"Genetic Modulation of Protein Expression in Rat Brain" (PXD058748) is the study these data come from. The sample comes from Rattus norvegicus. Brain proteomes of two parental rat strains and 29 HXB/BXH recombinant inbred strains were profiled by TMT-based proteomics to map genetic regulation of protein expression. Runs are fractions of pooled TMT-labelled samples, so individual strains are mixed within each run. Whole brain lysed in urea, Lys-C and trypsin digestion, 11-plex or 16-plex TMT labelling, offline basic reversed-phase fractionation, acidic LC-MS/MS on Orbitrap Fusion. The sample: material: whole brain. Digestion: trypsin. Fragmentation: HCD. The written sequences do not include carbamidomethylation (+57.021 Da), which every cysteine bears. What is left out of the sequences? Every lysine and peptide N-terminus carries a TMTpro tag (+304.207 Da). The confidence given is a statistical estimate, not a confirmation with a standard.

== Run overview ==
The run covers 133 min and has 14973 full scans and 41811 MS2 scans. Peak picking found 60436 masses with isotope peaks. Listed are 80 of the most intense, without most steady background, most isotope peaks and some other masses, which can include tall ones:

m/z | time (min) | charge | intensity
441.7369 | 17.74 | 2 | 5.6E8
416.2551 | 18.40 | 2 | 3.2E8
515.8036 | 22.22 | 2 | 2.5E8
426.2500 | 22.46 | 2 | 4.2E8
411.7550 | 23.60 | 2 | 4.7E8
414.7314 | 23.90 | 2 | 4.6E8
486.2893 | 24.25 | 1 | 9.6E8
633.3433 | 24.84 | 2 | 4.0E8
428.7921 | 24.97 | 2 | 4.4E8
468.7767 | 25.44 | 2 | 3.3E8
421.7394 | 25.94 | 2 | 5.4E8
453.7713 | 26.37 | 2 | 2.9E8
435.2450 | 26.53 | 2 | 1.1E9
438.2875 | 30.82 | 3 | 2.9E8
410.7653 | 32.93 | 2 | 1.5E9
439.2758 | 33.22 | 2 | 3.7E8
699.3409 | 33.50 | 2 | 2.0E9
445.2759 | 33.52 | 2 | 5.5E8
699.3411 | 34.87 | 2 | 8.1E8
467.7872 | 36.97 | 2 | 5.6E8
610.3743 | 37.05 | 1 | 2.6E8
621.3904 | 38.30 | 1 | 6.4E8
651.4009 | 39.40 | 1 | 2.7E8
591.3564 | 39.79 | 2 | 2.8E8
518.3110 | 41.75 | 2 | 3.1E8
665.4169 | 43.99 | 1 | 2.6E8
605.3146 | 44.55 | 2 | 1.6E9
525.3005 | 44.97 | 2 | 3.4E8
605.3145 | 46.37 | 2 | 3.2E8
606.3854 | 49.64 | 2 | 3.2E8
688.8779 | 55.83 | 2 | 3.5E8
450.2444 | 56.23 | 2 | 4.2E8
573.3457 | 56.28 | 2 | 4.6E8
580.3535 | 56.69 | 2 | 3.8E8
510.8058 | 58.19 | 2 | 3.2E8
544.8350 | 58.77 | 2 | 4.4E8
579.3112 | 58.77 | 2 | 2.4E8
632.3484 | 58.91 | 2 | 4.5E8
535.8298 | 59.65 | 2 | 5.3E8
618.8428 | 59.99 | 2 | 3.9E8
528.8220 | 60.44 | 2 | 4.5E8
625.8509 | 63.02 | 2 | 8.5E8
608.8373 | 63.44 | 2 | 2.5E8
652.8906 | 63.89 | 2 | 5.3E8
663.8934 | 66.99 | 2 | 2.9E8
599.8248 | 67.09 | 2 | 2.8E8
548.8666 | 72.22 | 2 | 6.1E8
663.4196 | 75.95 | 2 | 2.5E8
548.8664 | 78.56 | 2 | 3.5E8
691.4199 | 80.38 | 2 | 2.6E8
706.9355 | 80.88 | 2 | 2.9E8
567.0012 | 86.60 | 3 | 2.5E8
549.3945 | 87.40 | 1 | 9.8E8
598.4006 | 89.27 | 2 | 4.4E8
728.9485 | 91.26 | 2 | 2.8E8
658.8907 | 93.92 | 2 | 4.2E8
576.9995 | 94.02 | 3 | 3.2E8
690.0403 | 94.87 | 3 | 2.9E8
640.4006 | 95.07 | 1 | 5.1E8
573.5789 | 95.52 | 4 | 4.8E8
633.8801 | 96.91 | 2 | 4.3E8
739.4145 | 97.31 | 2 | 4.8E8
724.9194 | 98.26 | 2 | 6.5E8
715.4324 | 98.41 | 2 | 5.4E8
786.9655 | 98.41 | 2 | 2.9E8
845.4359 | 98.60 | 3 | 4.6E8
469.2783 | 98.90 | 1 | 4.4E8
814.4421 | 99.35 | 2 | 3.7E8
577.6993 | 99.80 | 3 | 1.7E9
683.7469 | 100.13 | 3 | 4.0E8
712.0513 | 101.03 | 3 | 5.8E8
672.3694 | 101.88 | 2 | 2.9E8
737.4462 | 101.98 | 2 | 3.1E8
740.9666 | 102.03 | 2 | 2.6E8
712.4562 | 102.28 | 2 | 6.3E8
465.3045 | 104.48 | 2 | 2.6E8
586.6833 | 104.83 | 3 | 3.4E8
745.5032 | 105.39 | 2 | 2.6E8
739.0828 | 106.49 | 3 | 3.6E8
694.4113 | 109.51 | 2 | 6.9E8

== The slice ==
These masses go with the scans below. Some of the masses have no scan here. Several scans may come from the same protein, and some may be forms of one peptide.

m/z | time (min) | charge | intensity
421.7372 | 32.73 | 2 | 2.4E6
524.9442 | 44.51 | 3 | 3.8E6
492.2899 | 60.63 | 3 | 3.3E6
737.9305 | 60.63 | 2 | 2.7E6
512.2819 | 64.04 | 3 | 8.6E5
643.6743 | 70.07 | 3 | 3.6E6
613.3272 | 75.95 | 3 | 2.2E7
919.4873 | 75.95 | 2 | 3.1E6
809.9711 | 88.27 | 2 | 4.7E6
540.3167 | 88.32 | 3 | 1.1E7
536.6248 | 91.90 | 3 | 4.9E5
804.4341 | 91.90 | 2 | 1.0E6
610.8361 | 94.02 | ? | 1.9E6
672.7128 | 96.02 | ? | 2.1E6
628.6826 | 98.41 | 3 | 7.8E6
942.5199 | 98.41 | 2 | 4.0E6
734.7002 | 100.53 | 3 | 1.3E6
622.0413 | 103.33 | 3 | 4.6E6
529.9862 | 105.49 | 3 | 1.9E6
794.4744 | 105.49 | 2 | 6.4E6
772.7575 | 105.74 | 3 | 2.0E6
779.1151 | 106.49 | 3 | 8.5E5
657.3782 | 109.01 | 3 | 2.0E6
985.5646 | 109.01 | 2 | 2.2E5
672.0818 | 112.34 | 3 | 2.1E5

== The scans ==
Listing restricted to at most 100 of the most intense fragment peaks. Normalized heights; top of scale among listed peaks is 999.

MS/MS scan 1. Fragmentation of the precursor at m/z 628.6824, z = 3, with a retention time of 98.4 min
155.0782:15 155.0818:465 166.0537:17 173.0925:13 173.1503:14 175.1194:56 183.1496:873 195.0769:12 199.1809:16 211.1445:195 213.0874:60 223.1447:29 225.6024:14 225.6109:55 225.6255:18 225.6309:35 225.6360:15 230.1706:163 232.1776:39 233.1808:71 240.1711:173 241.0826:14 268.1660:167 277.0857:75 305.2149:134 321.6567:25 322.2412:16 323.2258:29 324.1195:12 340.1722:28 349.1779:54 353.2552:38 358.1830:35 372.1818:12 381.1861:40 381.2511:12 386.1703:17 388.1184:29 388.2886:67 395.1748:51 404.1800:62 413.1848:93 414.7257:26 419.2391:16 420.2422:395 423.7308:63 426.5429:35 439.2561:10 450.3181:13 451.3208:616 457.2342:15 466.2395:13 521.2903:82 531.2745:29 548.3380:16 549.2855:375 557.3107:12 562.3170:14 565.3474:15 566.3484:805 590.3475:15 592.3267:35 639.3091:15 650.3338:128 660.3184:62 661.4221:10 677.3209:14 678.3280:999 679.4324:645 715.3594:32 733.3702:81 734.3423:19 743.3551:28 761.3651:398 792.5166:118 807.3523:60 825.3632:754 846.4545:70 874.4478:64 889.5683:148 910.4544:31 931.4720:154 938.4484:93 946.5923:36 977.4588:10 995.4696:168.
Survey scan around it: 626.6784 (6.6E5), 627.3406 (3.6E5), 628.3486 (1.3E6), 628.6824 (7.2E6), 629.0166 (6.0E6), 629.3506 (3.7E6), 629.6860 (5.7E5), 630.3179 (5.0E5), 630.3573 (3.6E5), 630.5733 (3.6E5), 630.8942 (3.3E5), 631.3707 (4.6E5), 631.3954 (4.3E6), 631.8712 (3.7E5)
Candidates, best first:
1) DEEM(+15.99)IGPIIDK (0.99)
Protein: Obg-like ATPase 1 (Ola1, A0JPJ7)
Peak labels: int GP at 155.0818 | int PI-CO at 183.1496 | int PI at 211.1445 | int IGP at 268.1660 | int EM(+15.99) at 277.0857 | tag ion at 305.2149 | int IGPI at 381.2511 | b1 at 420.2422 | int PIID at 439.2561 | y1 at 451.3208 | a2 at 521.2903 | b2-H2O at 531.2745 | y2-H2O at 548.3380 | b2 at 549.2855 | y2 at 566.3484 | a3 at 650.3338 | b3-H2O at 660.3184 | y3-H2O at 661.4221 | b3 at 678.3280 | y3 at 679.4324 | b4-CH4SO at 761.3651 | y4 at 792.5166 | b4-H2O at 807.3523 | b4 at 825.3632 | b5-CH4SO at 874.4478 | y5 at 889.5683 | a5 at 910.4544 | b6-CH4SO at 931.4720 | b5 at 938.4484 | y6 at 946.5923 | b6-H2O at 977.4588 | b6 at 995.4696

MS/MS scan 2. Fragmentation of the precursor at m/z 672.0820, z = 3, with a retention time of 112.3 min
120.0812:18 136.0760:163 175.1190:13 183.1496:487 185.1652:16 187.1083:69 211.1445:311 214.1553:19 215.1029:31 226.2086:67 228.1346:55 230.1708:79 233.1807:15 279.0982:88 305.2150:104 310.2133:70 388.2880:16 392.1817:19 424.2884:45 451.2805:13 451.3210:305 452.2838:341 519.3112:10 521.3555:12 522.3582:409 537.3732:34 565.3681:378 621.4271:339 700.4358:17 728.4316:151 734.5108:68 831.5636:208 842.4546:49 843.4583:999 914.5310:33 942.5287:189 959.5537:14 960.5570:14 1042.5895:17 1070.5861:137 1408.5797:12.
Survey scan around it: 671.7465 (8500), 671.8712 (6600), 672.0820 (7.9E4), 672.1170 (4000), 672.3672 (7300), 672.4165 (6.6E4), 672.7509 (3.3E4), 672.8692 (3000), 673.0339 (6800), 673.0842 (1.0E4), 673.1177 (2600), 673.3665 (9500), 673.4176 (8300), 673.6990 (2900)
Candidates, best first:
1) FLYDVQLPIVAK (0.99)
Protein: Monofunctional C1-tetrahydrofolate synthase, mitochondrial (Mthfd1l, B2GUZ3)
Peak labels: imm. F at 120.0812 | imm. Y at 136.0760 | int LP-CO at 183.1496 | int DV-CO at 187.1083 | int LP at 211.1445 | int DV at 215.1029 | int VQ at 228.1346 | int YD at 279.0982 | tag ion at 305.2150 | int PIV at 310.2133 | int LYD at 392.1817 | a1 at 424.2884 | y1 at 451.3210 | b1 at 452.2838 | y2 at 522.3582 | a2 at 537.3732 | b2 at 565.3681 | y3 at 621.4271 | a3 at 700.4358 | b3 at 728.4316 | y4 at 734.5108 | y5 at 831.5636 | b4 at 843.4583 | a5 at 914.5310 | b5 at 942.5287 | a6 at 1042.5895 | b6 at 1070.5861

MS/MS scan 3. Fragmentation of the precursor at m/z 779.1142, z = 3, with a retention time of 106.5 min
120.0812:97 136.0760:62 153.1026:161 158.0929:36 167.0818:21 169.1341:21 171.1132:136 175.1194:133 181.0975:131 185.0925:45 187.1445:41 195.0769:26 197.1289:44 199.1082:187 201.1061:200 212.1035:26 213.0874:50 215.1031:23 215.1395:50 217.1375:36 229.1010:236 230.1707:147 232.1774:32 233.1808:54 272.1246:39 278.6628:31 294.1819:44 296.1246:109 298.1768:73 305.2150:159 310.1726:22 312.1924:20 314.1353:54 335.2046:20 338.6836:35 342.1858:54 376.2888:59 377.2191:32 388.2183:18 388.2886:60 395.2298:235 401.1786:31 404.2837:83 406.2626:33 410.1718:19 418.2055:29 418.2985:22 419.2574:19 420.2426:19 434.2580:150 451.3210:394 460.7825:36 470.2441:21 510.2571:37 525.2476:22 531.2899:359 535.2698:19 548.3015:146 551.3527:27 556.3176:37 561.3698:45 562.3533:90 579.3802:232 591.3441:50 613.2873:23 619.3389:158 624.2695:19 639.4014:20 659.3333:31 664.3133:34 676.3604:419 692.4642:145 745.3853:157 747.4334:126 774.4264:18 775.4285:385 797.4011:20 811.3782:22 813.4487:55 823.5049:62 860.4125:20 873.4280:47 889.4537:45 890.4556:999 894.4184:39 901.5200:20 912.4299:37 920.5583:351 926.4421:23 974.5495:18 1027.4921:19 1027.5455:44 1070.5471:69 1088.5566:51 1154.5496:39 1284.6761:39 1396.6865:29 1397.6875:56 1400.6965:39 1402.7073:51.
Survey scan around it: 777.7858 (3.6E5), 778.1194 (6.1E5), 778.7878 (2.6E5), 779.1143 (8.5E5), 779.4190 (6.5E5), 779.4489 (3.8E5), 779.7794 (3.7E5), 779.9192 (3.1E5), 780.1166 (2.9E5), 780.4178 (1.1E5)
Candidates, best first:
1) ENAGVDPTLTIPMIQK (0.99)
Protein: G-patch domain and KOW motifs-containing protein (Gpkow, G3V8Z3)
Peak labels: int PT-CO at 171.1132 | int PT-H2O at 181.0975 | int DP-CO at 185.0925 | int TL-CO at 187.1445 | int TL-H2O at 197.1289 | int PT at 199.1082 | int PM-CO at 201.1061 | int DP at 213.0874 | int VD at 215.1031 | int TL at 215.1395 | int PM at 229.1010 | int GVD at 272.1246 | int PTL-H2O at 294.1819 | int DPT-H2O at 296.1246 | tag ion at 305.2150 | int PTL at 312.1924 | int DPT at 314.1353 | int IPM at 342.1858 | a1 at 406.2626 | b1 at 434.2580 | y1 at 451.3210 | y5(2+) at 460.7825 | int PMIQ at 470.2441 | b2 at 548.3015 | y2-H2O at 561.3698 | y2-NH3 at 562.3533 | y2 at 579.3802 | a3 at 591.3441 | b3 at 619.3389 | b4-NH3 at 659.3333 | b4 at 676.3604 | y3 at 692.4642 | a5 at 747.4334 | b5 at 775.4285 | y4 at 823.5049 | b6-NH3 at 873.4280 | b6 at 890.4556 | y5 at 920.5583 | b8-H2O at 1070.5471 | b8 at 1088.5566 | b10-H2O at 1284.6761
Likely interfering peptide: VFFDVDIGGER [z=2] - y1 at 175.1194 | y4 at 418.2055 | y5 at 531.2899 | b2 at 551.3527 | y7 at 745.3853 | b4 at 813.4487 | y8 at 860.4125 | b6 at 1027.5455 | y10 at 1154.5496

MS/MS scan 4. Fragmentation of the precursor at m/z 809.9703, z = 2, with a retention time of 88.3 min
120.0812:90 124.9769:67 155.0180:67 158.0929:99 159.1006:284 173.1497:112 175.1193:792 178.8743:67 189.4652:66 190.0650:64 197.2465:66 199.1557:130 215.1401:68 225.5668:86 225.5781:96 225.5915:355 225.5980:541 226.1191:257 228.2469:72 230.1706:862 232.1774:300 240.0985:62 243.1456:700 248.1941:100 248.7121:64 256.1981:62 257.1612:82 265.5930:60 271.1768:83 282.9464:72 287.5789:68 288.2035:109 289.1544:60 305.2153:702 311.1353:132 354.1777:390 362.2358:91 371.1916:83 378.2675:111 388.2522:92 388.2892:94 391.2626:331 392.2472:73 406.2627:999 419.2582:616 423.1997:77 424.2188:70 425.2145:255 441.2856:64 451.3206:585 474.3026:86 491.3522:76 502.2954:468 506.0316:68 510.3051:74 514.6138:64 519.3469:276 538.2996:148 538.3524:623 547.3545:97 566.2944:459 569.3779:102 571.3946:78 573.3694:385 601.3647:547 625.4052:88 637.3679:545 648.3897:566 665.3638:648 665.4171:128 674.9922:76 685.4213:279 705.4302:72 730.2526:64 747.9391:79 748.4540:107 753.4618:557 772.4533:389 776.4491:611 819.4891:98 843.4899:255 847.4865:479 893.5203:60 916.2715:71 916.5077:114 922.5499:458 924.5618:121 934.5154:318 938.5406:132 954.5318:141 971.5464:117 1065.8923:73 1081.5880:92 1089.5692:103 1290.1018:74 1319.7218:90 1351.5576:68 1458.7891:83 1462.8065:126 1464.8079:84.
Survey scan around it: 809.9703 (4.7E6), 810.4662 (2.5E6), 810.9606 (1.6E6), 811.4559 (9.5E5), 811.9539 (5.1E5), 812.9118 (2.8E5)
Candidates, best first:
1) TLEQASFSK (0.99)
Protein: Methyltransferase like 7A, isoform CRA_a (Mettl7a, A6KCI6)
Peak labels: imm. F at 120.0812 | tag ion at 305.2153 | int LEQ at 371.1916 | a1 at 378.2675 | b1 at 406.2627 | y1 at 451.3206 | a2 at 491.3522 | b2 at 519.3469 | y2 at 538.3524 | b3 at 648.3897 | y3 at 685.4213 | a4 at 748.4540 | y4 at 772.4533 | b4 at 776.4491 | a5 at 819.4891 | y5 at 843.4899 | b5 at 847.4865 | b6-H2O at 916.5077 | b6 at 934.5154 | y6-NH3 at 954.5318 | y6 at 971.5464 | b7 at 1081.5880

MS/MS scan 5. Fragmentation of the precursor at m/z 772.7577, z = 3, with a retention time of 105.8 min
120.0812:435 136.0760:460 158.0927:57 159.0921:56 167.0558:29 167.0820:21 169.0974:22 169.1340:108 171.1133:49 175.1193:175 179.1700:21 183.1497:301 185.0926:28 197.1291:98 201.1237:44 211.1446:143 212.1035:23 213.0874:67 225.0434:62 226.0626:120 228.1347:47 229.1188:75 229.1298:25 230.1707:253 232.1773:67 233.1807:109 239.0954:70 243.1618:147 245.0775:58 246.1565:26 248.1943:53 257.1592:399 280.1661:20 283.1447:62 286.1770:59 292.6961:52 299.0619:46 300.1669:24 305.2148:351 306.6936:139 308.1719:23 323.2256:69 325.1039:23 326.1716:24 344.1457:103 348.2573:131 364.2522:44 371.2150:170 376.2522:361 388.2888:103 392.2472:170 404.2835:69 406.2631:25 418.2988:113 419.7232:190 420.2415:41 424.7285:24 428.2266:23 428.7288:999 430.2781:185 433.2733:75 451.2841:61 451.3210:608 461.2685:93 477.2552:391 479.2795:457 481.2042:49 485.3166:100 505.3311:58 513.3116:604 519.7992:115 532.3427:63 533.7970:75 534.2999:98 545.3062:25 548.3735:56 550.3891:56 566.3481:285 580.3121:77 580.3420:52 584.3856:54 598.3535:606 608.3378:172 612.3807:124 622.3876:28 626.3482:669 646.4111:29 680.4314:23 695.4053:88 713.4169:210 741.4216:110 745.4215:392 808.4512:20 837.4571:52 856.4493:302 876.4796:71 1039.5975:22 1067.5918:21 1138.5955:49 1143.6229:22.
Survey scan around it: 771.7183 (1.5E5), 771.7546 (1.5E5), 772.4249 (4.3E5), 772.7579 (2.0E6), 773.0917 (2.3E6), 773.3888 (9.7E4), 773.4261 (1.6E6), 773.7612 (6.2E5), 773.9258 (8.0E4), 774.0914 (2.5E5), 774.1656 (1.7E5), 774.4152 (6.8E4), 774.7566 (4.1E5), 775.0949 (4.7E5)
Candidates, best first:
1) AHVEDPLLGGFYFDK (0.99)
Protein: A-kinase anchor protein 6 (Akap6, Q9WVC7)
Peak labels: imm. F at 120.0812 | imm. Y at 136.0760 | int LG at 171.1133 | int PL-CO at 183.1497 | int DP-CO at 185.0926 | int VE-CO at 201.1237 | int PL at 211.1446 | int DP at 213.0874 | int LGG at 228.1347 | int VE at 229.1188 | int ED at 245.0775 | b2(2+) at 257.1592 | tag ion at 305.2148 | b3(2+) at 306.6936 | int DPL at 326.1716 | int VED at 344.1457 | a1 at 348.2573 | b4(2+) at 371.2150 | b1 at 376.2522 | b5-H2O(2+) at 419.7232 | b5(2+) at 428.7288 | y1 at 451.3210 | b6(2+) at 477.2552 | int HVED at 481.2042 | a2 at 485.3166 | b2 at 513.3116 | b7(2+) at 533.7970 | b7(2+) iso1 at 534.2999 | y2 at 566.3481 | a3 at 584.3856 | b3 at 612.3807 | y3-H2O at 695.4053 | y3 at 713.4169 | b4 at 741.4216 | b5 at 856.4493 | y4 at 876.4796

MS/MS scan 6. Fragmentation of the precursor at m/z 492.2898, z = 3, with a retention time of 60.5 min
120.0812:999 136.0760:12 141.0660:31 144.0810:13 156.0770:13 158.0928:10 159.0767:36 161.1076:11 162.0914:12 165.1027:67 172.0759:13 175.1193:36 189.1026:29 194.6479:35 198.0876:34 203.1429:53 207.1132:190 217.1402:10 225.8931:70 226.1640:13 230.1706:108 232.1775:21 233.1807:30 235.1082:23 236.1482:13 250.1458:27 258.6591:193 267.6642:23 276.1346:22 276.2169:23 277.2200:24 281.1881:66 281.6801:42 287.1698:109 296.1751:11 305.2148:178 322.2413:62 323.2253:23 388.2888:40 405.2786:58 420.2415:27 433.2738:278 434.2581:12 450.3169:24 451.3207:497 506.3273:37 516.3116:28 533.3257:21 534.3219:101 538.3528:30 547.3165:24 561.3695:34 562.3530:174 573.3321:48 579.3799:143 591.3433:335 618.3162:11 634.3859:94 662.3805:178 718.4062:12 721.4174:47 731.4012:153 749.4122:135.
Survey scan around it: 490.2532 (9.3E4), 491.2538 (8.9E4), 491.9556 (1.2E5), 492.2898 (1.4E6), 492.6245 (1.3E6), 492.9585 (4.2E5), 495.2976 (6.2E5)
Candidates, best first:
1) QTGASFQK (0.99)
Protein: Secretory carrier-associated membrane protein (Scamp3, E9PTW1)
Peak labels: imm. F at 120.0812 | int TG-H2O at 141.0660 | int TG at 159.0767 | int SF-CO at 207.1132 | y1(2+) at 226.1640 | int SF at 235.1082 | int FQ at 276.1346 | y2-NH3(2+) at 281.6801 | tag ion at 305.2148 | a1 at 405.2786 | b1 at 433.2738 | y1 at 451.3207 | a2 at 506.3273 | b2-H2O at 516.3116 | b2 at 534.3219 | y2-H2O at 561.3695 | y2-NH3 at 562.3530 | b3-H2O at 573.3321 | y2 at 579.3799 | b3 at 591.3433 | a4 at 634.3859 | b4 at 662.3805 | a5 at 721.4174 | b5-H2O at 731.4012 | b5 at 749.4122

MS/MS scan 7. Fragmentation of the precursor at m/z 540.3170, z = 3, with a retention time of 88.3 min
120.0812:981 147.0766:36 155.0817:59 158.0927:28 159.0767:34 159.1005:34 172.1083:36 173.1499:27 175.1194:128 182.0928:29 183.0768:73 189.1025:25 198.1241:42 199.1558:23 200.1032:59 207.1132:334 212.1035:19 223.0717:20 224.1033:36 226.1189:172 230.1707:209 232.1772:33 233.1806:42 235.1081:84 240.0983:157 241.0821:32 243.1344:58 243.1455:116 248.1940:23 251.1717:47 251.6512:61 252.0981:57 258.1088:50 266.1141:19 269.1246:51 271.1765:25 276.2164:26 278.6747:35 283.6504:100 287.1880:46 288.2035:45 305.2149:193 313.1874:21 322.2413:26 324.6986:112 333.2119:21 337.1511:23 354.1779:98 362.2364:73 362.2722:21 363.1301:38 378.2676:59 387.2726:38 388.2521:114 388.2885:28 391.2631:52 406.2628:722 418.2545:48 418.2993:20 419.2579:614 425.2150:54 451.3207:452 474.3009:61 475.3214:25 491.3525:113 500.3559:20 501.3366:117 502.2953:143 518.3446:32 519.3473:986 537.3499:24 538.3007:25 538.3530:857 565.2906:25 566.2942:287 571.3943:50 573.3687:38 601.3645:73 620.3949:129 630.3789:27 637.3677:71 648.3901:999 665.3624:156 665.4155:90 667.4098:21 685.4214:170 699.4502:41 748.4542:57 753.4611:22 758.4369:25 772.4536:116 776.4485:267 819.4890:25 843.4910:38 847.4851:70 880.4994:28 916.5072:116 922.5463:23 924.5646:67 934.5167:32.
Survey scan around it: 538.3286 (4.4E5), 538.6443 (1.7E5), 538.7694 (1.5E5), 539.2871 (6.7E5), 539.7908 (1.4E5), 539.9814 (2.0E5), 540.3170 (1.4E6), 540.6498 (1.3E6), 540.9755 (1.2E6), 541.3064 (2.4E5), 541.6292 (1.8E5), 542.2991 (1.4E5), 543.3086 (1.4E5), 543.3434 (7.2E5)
The same neutral mass as scan 4, in a different charge state and at about the same time. Recurring here: that scan's b4, b5, b6, y1, y2, y3, y4 and y5.
Candidates, best first:
1) TLEQASFSK (0.99)
Protein: Methyltransferase like 7A, isoform CRA_a (Mettl7a, A6KCI6)
Peak labels: imm. F at 120.0812 | int AS at 159.0767 | int QA-CO at 172.1083 | int QA at 200.1032 | int SF-CO at 207.1132 | int SF at 235.1081 | int EQ-H2O at 240.0983 | int LE at 243.1344 | int EQ at 258.1088 | tag ion at 305.2149 | a1 at 378.2676 | b1 at 406.2628 | y1 at 451.3207 | a2 at 491.3525 | b2-H2O at 501.3366 | b2 at 519.3473 | y2 at 538.3530 | a3 at 620.3949 | b3-H2O at 630.3789 | b3 at 648.3901 | y3-H2O at 667.4098 | y3 at 685.4214 | a4 at 748.4542 | b4-H2O at 758.4369 | y4 at 772.4536 | b4 at 776.4485 | a5 at 819.4890 | y5 at 843.4910 | b5 at 847.4851 | b6-H2O at 916.5072 | b6 at 934.5167

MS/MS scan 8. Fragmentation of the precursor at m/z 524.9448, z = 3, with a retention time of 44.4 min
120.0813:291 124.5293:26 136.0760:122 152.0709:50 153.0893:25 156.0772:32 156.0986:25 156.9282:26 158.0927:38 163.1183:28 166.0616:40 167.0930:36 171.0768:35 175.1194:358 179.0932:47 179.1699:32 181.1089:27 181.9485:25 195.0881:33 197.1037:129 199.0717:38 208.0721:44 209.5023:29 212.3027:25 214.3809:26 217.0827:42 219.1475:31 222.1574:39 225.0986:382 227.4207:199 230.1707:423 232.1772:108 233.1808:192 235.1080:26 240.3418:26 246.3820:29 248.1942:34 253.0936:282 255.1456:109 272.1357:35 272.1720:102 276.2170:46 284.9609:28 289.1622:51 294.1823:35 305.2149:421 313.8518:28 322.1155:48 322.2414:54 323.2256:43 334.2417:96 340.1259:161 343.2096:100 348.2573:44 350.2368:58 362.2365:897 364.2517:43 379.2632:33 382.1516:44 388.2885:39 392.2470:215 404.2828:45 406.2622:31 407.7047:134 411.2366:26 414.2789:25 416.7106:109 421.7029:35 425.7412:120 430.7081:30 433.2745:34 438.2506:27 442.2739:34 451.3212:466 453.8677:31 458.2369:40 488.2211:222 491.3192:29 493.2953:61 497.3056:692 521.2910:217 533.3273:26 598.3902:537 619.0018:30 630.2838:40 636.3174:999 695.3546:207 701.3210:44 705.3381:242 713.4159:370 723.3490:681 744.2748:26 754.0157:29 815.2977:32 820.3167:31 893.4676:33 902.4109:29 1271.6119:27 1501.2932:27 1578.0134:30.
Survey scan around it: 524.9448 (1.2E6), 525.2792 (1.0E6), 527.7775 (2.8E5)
Candidates, best first:
1) SEDSHDFK (0.99)
Protein: LIM domain and actin-binding protein 1 (Lima1, F1LR10)
Peak labels: imm. F at 120.0813 | tag ion at 305.2149 | int DSH-H2O at 322.1155 | int DSH at 340.1259 | a1 at 364.2517 | b1 at 392.2470 | b5-H2O(2+) at 421.7029 | y4(2+) at 425.7412 | b5(2+) at 430.7081 | y1 at 451.3212 | b6(2+) at 488.2211 | a2 at 493.2953 | b2 at 521.2910 | y2 at 598.3902 | b3 at 636.3174 | a4 at 695.3546 | b4-H2O at 705.3381 | y3 at 713.4159 | b4 at 723.3490

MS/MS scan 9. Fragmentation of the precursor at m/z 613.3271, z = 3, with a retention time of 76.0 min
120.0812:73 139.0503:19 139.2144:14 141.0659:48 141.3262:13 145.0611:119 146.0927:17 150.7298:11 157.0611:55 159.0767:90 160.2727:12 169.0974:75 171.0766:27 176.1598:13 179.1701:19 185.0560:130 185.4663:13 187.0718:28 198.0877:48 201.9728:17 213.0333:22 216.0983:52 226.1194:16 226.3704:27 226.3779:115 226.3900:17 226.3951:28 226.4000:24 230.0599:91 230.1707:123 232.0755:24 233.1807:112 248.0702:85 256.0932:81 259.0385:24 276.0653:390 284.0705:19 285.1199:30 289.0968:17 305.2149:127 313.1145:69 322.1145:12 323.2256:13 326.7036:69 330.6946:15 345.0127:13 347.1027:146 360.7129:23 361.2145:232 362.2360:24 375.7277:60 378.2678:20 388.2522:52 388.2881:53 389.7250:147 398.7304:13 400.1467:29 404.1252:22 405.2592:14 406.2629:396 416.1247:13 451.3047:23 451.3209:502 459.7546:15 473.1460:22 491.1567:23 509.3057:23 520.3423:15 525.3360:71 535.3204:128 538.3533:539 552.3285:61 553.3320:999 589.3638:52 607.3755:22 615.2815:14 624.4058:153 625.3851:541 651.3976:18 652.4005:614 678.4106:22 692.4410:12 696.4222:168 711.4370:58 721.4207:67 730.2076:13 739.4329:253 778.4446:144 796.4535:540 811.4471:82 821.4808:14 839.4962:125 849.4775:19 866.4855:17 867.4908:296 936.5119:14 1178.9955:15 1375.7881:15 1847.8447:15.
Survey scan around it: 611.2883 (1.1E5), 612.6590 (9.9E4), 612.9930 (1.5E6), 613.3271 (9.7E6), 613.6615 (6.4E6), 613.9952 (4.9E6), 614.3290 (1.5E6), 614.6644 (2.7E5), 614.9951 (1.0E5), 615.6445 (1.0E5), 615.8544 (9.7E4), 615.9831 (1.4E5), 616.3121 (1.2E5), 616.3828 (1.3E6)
Candidates, best first:
1) TFVSGACDASSK (0.99)
Protein: Guanine nucleotide-binding protein subunit beta-4 (Gnb4, O35353)
Peak labels: imm. F at 120.0812 | int AS-H2O at 141.0659 | int SG at 145.0611 | int AS at 159.0767 | int DA at 187.0718 | int SGA-H2O at 198.0877 | int SGA at 216.0983 | int AC at 232.0755 | int CD-CO at 248.0702 | int CD at 276.0653 | int GAC at 289.0968 | tag ion at 305.2149 | int ACD at 347.1027 | a1 at 378.2678 | int GACD at 404.1252 | b1 at 406.2629 | y1 at 451.3209 | y2-H2O at 520.3423 | a2 at 525.3360 | b2-H2O at 535.3204 | y2 at 538.3533 | b2 at 553.3320 | y3-H2O at 607.3755 | a3 at 624.4058 | y3 at 625.3851 | b3 at 652.4005 | y4-H2O at 678.4106 | y4 at 696.4222 | a4 at 711.4370 | b4-H2O at 721.4207 | b4 at 739.4329 | b5-H2O at 778.4446 | b5 at 796.4535 | y5 at 811.4471 | a6 at 839.4962 | b6-H2O at 849.4775 | b6 at 867.4908

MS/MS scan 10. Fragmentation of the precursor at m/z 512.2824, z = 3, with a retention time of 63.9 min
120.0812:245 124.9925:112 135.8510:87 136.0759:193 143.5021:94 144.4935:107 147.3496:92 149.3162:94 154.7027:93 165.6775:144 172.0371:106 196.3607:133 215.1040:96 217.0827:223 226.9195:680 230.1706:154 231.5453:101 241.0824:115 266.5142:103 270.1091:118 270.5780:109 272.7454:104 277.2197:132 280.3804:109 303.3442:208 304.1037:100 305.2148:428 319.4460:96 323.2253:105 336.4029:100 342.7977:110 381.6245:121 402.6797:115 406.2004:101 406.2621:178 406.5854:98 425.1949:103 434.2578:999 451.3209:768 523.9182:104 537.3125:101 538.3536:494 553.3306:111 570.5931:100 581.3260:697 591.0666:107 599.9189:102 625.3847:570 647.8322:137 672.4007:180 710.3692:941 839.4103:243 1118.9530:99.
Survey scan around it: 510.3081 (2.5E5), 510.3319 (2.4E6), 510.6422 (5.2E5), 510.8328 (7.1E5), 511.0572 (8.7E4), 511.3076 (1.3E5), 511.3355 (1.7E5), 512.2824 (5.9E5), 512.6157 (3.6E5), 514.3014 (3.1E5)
Candidates, best first:
1) EFEEASSK (0.99)
Protein: Regulation of nuclear pre-mRNA domain containing 2 (Rprd2, A0A0G2JTD1)
Peak labels: imm. F at 120.0812 | tag ion at 305.2148 | a1 at 406.2621 | b1 at 434.2578 | y1 at 451.3209 | y2 at 538.3536 | a2 at 553.3306 | b2 at 581.3260 | y3 at 625.3847 | b3 at 710.3692 | b4 at 839.4103

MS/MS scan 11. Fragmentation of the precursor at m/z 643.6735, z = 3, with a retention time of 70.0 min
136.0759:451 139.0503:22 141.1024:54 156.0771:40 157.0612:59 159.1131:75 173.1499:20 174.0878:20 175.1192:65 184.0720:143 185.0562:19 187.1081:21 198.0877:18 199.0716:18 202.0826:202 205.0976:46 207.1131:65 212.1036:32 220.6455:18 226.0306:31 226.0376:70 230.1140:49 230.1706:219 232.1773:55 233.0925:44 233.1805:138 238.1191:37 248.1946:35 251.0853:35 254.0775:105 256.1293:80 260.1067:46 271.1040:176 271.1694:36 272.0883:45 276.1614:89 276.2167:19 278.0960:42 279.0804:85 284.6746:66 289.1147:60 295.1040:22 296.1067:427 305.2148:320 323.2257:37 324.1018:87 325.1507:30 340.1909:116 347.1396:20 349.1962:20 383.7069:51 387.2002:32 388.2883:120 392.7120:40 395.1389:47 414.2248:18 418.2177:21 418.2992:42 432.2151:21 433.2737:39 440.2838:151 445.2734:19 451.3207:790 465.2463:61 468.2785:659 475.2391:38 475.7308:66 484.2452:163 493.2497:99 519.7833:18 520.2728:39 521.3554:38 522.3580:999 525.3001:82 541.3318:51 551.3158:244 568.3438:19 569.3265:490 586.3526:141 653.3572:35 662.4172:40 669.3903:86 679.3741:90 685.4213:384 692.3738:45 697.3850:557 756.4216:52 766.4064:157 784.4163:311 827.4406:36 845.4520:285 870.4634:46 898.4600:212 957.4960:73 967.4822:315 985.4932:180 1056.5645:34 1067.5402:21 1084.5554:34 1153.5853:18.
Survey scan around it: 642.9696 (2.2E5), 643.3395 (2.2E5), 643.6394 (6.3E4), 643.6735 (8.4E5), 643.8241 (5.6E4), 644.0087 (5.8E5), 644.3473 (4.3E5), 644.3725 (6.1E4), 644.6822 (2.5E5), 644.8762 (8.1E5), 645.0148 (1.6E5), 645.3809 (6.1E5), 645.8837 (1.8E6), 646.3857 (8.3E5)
Candidates, best first:
1) YTQSNSVCYAK (0.99)
Protein: Bifunctional purine biosynthesis protein ATIC (Atic, O35567)
Peak labels: imm. Y at 136.0759 | int SV-CO at 159.1131 | int SN-CO at 174.0878 | int SN-H2O at 184.0720 | int SV at 187.1081 | int SN at 202.0826 | int TQ-H2O at 212.1036 | int TQ at 230.1140 | int VC at 260.1067 | int SNS-H2O at 271.1040 | int SNS at 289.1147 | int CY-CO at 296.1067 | tag ion at 305.2148 | int CY at 324.1018 | int SVC at 347.1396 | int CYA at 395.1389 | a1 at 440.2838 | y1 at 451.3207 | b1 at 468.2785 | y2 at 522.3580 | a2 at 541.3318 | b2-H2O at 551.3158 | b2 at 569.3265 | a3 at 669.3903 | b3-H2O at 679.3741 | y3 at 685.4213 | b3 at 697.3850 | a4 at 756.4216 | b4-H2O at 766.4064 | b4 at 784.4163 | y4-H2O at 827.4406 | y4 at 845.4520 | a5 at 870.4634 | b5 at 898.4600 | a6 at 957.4960 | b6-H2O at 967.4822 | b6 at 985.4932 | a7 at 1056.5645 | b7-NH3 at 1067.5402 | b7 at 1084.5554

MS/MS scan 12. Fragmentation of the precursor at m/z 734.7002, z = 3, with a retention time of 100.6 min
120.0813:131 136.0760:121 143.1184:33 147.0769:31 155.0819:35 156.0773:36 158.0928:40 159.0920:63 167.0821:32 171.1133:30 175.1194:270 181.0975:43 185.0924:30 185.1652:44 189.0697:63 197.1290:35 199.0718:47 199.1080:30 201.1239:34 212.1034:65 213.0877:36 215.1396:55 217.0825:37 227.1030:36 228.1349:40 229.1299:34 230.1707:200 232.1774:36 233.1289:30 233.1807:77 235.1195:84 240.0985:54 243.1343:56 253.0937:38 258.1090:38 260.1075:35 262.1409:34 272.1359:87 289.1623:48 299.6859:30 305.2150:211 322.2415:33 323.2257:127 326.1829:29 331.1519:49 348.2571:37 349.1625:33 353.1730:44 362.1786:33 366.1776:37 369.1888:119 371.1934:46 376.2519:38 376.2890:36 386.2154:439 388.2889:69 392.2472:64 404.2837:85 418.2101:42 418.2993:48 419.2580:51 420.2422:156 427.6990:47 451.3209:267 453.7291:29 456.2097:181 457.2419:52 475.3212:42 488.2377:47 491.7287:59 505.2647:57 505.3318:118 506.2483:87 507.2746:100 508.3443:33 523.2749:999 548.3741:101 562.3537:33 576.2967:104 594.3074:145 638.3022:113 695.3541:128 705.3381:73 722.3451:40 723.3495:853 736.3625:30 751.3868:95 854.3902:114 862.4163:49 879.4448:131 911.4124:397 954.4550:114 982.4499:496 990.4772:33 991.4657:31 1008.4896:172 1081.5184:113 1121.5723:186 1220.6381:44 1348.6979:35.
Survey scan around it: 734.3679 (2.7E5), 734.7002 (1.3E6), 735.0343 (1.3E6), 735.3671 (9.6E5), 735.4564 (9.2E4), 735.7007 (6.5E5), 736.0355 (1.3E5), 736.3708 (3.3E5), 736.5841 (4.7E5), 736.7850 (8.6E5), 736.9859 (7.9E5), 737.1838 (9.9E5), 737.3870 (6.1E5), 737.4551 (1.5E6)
Candidates, best first:
1) DSSEMGAVLEQLDHPNR (0.99)
Protein: Protocadherin 17 (Predicted) (Pcdh17, A6HU20)
Peak labels: int AV-CO at 143.1184 | y1-NH3 at 158.0928 | int AV at 171.1133 | y1 at 175.1194 | int MG at 189.0697 | int SE-H2O at 199.0718 | int PN at 212.1034 | int LE-CO at 215.1396 | int SE at 217.0825 | int GAV at 228.1349 | int HP at 235.1195 | int EQ-H2O at 240.0985 | int LE at 243.1343 | int DH at 253.0937 | int EQ at 258.1090 | int MGA at 260.1075 | y4(2+) at 262.1409 | y2-NH3 at 272.1359 | y2 at 289.1623 | tag ion at 305.2150 | int HPN at 349.1625 | int LDH at 366.1776 | y3-NH3 at 369.1888 | int LEQ at 371.1934 | y3 at 386.2154 | a1 at 392.2472 | b1 at 420.2422 | y4-H2O at 505.2647 | y4-NH3 at 506.2483 | b2 at 507.2746 | y4 at 523.2749 | b3-H2O at 576.2967 | b3 at 594.3074 | y5 at 638.3022 | a4 at 695.3541 | b4-H2O at 705.3381 | b4 at 723.3495 | y6 at 751.3868 | b5 at 854.3902 | y7-NH3 at 862.4163 | y7 at 879.4448 | b6 at 911.4124 | a7 at 954.4550 | b7 at 982.4499 | y8-H2O at 990.4772 | y8-NH3 at 991.4657 | y8 at 1008.4896 | b8 at 1081.5184 | y9 at 1121.5723 | y10 at 1220.6381 | y12 at 1348.6979

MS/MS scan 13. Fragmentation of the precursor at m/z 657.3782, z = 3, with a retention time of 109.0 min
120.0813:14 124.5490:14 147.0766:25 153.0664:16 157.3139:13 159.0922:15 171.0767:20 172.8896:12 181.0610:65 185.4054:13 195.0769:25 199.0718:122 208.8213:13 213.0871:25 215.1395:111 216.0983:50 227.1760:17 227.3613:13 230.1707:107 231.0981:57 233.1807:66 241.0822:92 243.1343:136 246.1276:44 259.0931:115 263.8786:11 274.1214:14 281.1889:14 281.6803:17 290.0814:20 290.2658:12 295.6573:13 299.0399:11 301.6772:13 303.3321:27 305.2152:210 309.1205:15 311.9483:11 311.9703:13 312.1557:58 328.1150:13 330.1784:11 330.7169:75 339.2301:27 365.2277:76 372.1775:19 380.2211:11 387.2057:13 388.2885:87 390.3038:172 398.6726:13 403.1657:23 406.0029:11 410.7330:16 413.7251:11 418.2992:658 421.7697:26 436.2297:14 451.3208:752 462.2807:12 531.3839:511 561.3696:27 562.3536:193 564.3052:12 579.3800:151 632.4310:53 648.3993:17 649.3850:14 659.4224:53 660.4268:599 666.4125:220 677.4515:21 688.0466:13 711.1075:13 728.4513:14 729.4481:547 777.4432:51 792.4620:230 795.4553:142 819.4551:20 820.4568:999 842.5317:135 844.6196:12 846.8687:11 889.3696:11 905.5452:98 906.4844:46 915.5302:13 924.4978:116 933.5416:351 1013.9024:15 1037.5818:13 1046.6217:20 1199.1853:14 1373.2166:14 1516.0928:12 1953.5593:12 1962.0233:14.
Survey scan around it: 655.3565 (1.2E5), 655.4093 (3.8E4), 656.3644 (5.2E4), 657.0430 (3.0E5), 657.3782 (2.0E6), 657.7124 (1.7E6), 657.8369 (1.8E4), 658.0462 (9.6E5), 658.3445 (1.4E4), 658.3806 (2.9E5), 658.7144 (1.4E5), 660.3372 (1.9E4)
Candidates, best first:
1) IIECIIEESQK (0.99)
Protein: WD repeat-containing protein 44 (Wdr44, Q9R037)
Peak labels: int IE-CO at 215.1395 | int SQ at 216.0983 | int II at 227.1760 | int EE-CO at 231.0981 | int EE-H2O at 241.0822 | int IE at 243.1343 | int CI-CO at 246.1276 | int EE at 259.0931 | int CI at 274.1214 | y2-NH3(2+) at 281.6803 | int EC at 290.0814 | tag ion at 305.2152 | int IEE at 372.1775 | int CII at 387.2057 | a1 at 390.3038 | int IEC at 403.1657 | b1 at 418.2992 | y1 at 451.3208 | b2 at 531.3839 | y2-H2O at 561.3696 | y2-NH3 at 562.3536 | y2 at 579.3800 | a3 at 632.4310 | y3-H2O at 648.3993 | y3-NH3 at 649.3850 | b3 at 660.4268 | y3 at 666.4125 | y4-H2O at 777.4432 | a4 at 792.4620 | y4 at 795.4553 | b4 at 820.4568 | a5 at 905.5452 | y5-H2O at 906.4844 | b5-H2O at 915.5302 | y5 at 924.4978 | b5 at 933.5416 | y6 at 1037.5818 | b6 at 1046.6217

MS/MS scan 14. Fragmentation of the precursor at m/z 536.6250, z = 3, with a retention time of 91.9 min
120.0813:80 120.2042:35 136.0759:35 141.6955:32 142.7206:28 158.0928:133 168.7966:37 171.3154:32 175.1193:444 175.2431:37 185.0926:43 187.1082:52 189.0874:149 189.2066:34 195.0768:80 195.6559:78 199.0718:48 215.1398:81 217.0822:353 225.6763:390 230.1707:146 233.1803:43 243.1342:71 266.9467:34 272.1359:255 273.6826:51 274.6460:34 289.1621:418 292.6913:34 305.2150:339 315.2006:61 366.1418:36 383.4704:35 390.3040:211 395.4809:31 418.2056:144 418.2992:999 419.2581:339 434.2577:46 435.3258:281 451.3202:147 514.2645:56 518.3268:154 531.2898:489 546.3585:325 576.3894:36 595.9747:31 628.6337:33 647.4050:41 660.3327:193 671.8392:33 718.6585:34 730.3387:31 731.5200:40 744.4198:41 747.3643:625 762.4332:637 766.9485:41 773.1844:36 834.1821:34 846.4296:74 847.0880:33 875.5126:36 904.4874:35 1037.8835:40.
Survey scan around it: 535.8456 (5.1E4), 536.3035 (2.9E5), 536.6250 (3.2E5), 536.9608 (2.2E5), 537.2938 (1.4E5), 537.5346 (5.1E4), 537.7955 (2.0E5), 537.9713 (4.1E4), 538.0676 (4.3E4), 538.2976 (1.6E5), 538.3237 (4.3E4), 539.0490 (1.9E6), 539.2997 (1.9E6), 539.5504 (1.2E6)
Candidates, best first:
1) LQTDVSELENR (0.99)
Protein: Leucine zipper transcription factor-like protein 1 (Lztfl1, Q562C6)
Peak labels: y1-NH3 at 158.0928 | y1 at 175.1193 | int VS at 187.1082 | int TD-CO at 189.0874 | int TD-H2O at 199.0718 | int EL-CO at 215.1398 | int TD at 217.0822 | int EL at 243.1342 | y2-NH3 at 272.1359 | y2 at 289.1621 | tag ion at 305.2150 | a1 at 390.3040 | y3 at 418.2056 | b1 at 418.2992 | y4-NH3 at 514.2645 | y4 at 531.2898 | b2 at 546.3585 | b3 at 647.4050 | y5 at 660.3327 | y6-NH3 at 730.3387 | b4-H2O at 744.4198 | y6 at 747.3643 | b4 at 762.4332 | y7 at 846.4296

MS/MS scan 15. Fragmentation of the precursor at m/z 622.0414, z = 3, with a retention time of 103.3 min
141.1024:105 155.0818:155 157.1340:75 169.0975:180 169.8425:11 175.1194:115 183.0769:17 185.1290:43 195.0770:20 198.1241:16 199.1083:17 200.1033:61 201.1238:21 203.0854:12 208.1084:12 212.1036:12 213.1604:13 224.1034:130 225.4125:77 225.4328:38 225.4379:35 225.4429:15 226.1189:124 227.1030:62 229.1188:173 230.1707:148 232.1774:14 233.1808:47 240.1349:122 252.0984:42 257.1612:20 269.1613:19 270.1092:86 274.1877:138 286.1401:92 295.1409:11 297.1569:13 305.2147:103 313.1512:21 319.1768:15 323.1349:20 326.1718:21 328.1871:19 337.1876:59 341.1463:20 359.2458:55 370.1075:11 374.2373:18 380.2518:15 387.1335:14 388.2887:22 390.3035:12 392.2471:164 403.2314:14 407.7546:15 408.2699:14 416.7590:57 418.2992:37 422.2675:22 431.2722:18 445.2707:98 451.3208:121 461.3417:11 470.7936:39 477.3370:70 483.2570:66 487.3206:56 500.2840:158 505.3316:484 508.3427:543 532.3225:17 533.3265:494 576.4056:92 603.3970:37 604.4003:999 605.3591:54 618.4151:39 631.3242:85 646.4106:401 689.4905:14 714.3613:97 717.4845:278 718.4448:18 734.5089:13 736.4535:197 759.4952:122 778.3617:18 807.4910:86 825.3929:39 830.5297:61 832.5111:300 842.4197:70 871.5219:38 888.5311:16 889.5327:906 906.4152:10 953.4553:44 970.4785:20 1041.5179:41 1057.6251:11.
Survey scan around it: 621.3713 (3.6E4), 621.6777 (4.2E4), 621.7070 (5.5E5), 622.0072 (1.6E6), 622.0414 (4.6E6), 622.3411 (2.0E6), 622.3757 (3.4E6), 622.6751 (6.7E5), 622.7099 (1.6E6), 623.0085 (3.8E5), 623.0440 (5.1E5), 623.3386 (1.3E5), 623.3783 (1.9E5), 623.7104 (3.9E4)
Candidates, best first:
1) SLVLDGPAALDGK (0.99)
Protein: Membrane-associated guanylate kinase, WW and PDZ domain-containing protein 1 (Magi1, Q4L1J4)
Peak labels: int PA-CO at 141.1024 | int GP at 155.0818 | int AL-CO at 157.1340 | int PA at 169.0975 | int AL at 185.1290 | int LD-CO at 201.1238 | int LV at 213.1604 | int GPA at 226.1189 | int LD at 229.1188 | int PAA at 240.1349 | int DGP at 270.1092 | int LDG at 286.1401 | int GPAA at 297.1569 | tag ion at 305.2147 | int VLD at 328.1871 | int DGPA at 341.1463 | b1 at 392.2471 | y1 at 451.3208 | a2 at 477.3370 | b2-H2O at 487.3206 | b2 at 505.3316 | y2 at 508.3427 | a3 at 576.4056 | b3 at 604.4003 | y3-H2O at 605.3591 | a4 at 689.4905 | b4 at 717.4845 | y4-H2O at 718.4448 | y4 at 736.4535 | y5 at 807.4910 | b5 at 832.5111 | b6-H2O at 871.5219 | b6 at 889.5327 | b8 at 1057.6251
Likely interfering peptide: LDLIAQQM(+15.99)MPEVR [z=3] - y1 at 175.1194 | y2 at 274.1877 | y3 at 403.2314 | y4 at 500.2840 | b2 at 533.3265 | y5 at 631.3242 | b3 at 646.4106 | b4 at 759.4952 | y6 at 778.3617 | b5 at 830.5297 | y7 at 906.4152

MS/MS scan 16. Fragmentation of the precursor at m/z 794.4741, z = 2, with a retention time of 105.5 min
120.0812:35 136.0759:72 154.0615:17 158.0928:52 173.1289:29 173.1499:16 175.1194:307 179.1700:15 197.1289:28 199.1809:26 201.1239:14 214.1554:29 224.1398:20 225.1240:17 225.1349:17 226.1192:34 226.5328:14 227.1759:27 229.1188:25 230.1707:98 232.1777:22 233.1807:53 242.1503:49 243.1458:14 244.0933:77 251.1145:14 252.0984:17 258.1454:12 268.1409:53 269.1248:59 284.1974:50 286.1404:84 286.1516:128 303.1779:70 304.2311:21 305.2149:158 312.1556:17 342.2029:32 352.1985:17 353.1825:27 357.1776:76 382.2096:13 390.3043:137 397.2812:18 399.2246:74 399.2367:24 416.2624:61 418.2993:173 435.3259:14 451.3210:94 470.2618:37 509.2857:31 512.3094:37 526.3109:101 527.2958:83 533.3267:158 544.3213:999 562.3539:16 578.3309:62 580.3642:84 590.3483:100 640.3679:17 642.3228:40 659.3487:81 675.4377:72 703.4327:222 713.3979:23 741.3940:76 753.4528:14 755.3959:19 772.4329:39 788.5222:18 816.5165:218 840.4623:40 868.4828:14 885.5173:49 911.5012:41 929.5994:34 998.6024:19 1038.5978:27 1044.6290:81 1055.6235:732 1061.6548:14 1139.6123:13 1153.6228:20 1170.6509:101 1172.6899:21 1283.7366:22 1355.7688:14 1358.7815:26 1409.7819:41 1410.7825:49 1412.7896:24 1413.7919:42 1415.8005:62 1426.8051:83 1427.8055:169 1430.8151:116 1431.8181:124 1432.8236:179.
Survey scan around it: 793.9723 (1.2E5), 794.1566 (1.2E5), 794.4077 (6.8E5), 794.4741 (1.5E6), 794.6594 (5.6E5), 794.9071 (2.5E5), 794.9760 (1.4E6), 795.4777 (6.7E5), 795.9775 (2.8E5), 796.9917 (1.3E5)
Candidates, best first:
1) IDGLLIDQIQR (0.99)
Protein: Mitochondrial ribosomal protein S22 (Mrps22, Q0D2L2)
Peak labels: y1-NH3 at 158.0928 | y1 at 175.1194 | int LL-CO at 199.1809 | int ID-CO at 201.1239 | int QI-CO at 214.1554 | int LL at 227.1759 | int ID at 229.1188 | int QI at 242.1503 | int DQ at 244.0933 | int GLL at 284.1974 | int DGL at 286.1404 | y2-NH3 at 286.1516 | y2 at 303.1779 | tag ion at 305.2149 | int LID at 342.2029 | int IDQ at 357.1776 | a1 at 390.3043 | int GLLI at 397.2812 | int DGLL at 399.2246 | y3-NH3 at 399.2367 | y3 at 416.2624 | b1 at 418.2993 | int LIDQ at 470.2618 | y4-H2O at 526.3109 | y4-NH3 at 527.2958 | b2 at 533.3267 | y4 at 544.3213 | a3 at 562.3539 | b3 at 590.3483 | y5-NH3 at 642.3228 | y5 at 659.3487 | a4 at 675.4377 | b4 at 703.4327 | y6 at 772.4329 | a5 at 788.5222 | b5 at 816.5165 | y7-NH3 at 868.4828 | y7 at 885.5173 | b6 at 929.5994 | y8 at 998.6024 | y9-NH3 at 1038.5978 | b7 at 1044.6290 | y9 at 1055.6235 | y10-NH3 at 1153.6228 | y10 at 1170.6509 | b8 at 1172.6899

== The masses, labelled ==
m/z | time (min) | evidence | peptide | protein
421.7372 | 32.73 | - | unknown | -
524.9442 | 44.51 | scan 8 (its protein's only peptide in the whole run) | SEDSHDFK | Lima1 (rests on one peptide)
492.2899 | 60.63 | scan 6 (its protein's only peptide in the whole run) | QTGASFQK | Scamp3 (rests on one peptide)
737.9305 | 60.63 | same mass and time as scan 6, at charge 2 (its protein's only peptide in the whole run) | QTGASFQK | Scamp3 (rests on one peptide)
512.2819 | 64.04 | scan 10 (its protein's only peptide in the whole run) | EFEEASSK | Rprd2 (rests on one peptide)
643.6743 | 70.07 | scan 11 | YTQSNSVCYAK | Atic
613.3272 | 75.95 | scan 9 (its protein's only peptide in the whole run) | TFVSGACDASSK | Gnb4 (rests on one peptide)
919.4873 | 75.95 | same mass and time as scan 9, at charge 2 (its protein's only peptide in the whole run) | TFVSGACDASSK | Gnb4 (rests on one peptide)
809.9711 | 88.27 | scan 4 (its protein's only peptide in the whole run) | TLEQASFSK | Mettl7a (rests on one peptide)
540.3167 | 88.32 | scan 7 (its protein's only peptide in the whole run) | TLEQASFSK | Mettl7a (rests on one peptide)
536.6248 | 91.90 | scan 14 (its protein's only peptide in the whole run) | LQTDVSELENR | Lztfl1 (rests on one peptide)
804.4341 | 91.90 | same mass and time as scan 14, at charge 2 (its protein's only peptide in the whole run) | LQTDVSELENR | Lztfl1 (rests on one peptide)
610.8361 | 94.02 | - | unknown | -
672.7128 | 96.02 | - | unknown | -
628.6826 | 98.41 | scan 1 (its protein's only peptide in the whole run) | DEEM(+15.99)IGPIIDK | Ola1 (rests on one peptide)
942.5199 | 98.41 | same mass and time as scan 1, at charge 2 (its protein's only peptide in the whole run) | DEEM(+15.99)IGPIIDK | Ola1 (rests on one peptide)
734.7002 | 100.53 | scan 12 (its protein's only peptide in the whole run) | DSSEMGAVLEQLDHPNR | Pcdh17 (rests on one peptide)
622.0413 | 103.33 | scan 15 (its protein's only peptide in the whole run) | SLVLDGPAALDGK | Magi1 (rests on one peptide)
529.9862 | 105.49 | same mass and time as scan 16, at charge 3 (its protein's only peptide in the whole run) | IDGLLIDQIQR | Mrps22 (rests on one peptide)
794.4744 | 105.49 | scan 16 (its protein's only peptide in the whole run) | IDGLLIDQIQR | Mrps22 (rests on one peptide)
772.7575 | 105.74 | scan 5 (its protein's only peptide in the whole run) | AHVEDPLLGGFYFDK | Akap6 (rests on one peptide)
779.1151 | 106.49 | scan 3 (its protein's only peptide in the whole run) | ENAGVDPTLTIPMIQK | Gpkow (rests on one peptide)
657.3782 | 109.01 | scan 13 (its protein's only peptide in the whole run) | IIECIIEESQK | Wdr44 (rests on one peptide)
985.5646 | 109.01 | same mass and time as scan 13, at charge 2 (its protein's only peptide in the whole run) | IIECIIEESQK | Wdr44 (rests on one peptide)
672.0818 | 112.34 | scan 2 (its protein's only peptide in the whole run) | FLYDVQLPIVAK | Mthfd1l (rests on one peptide)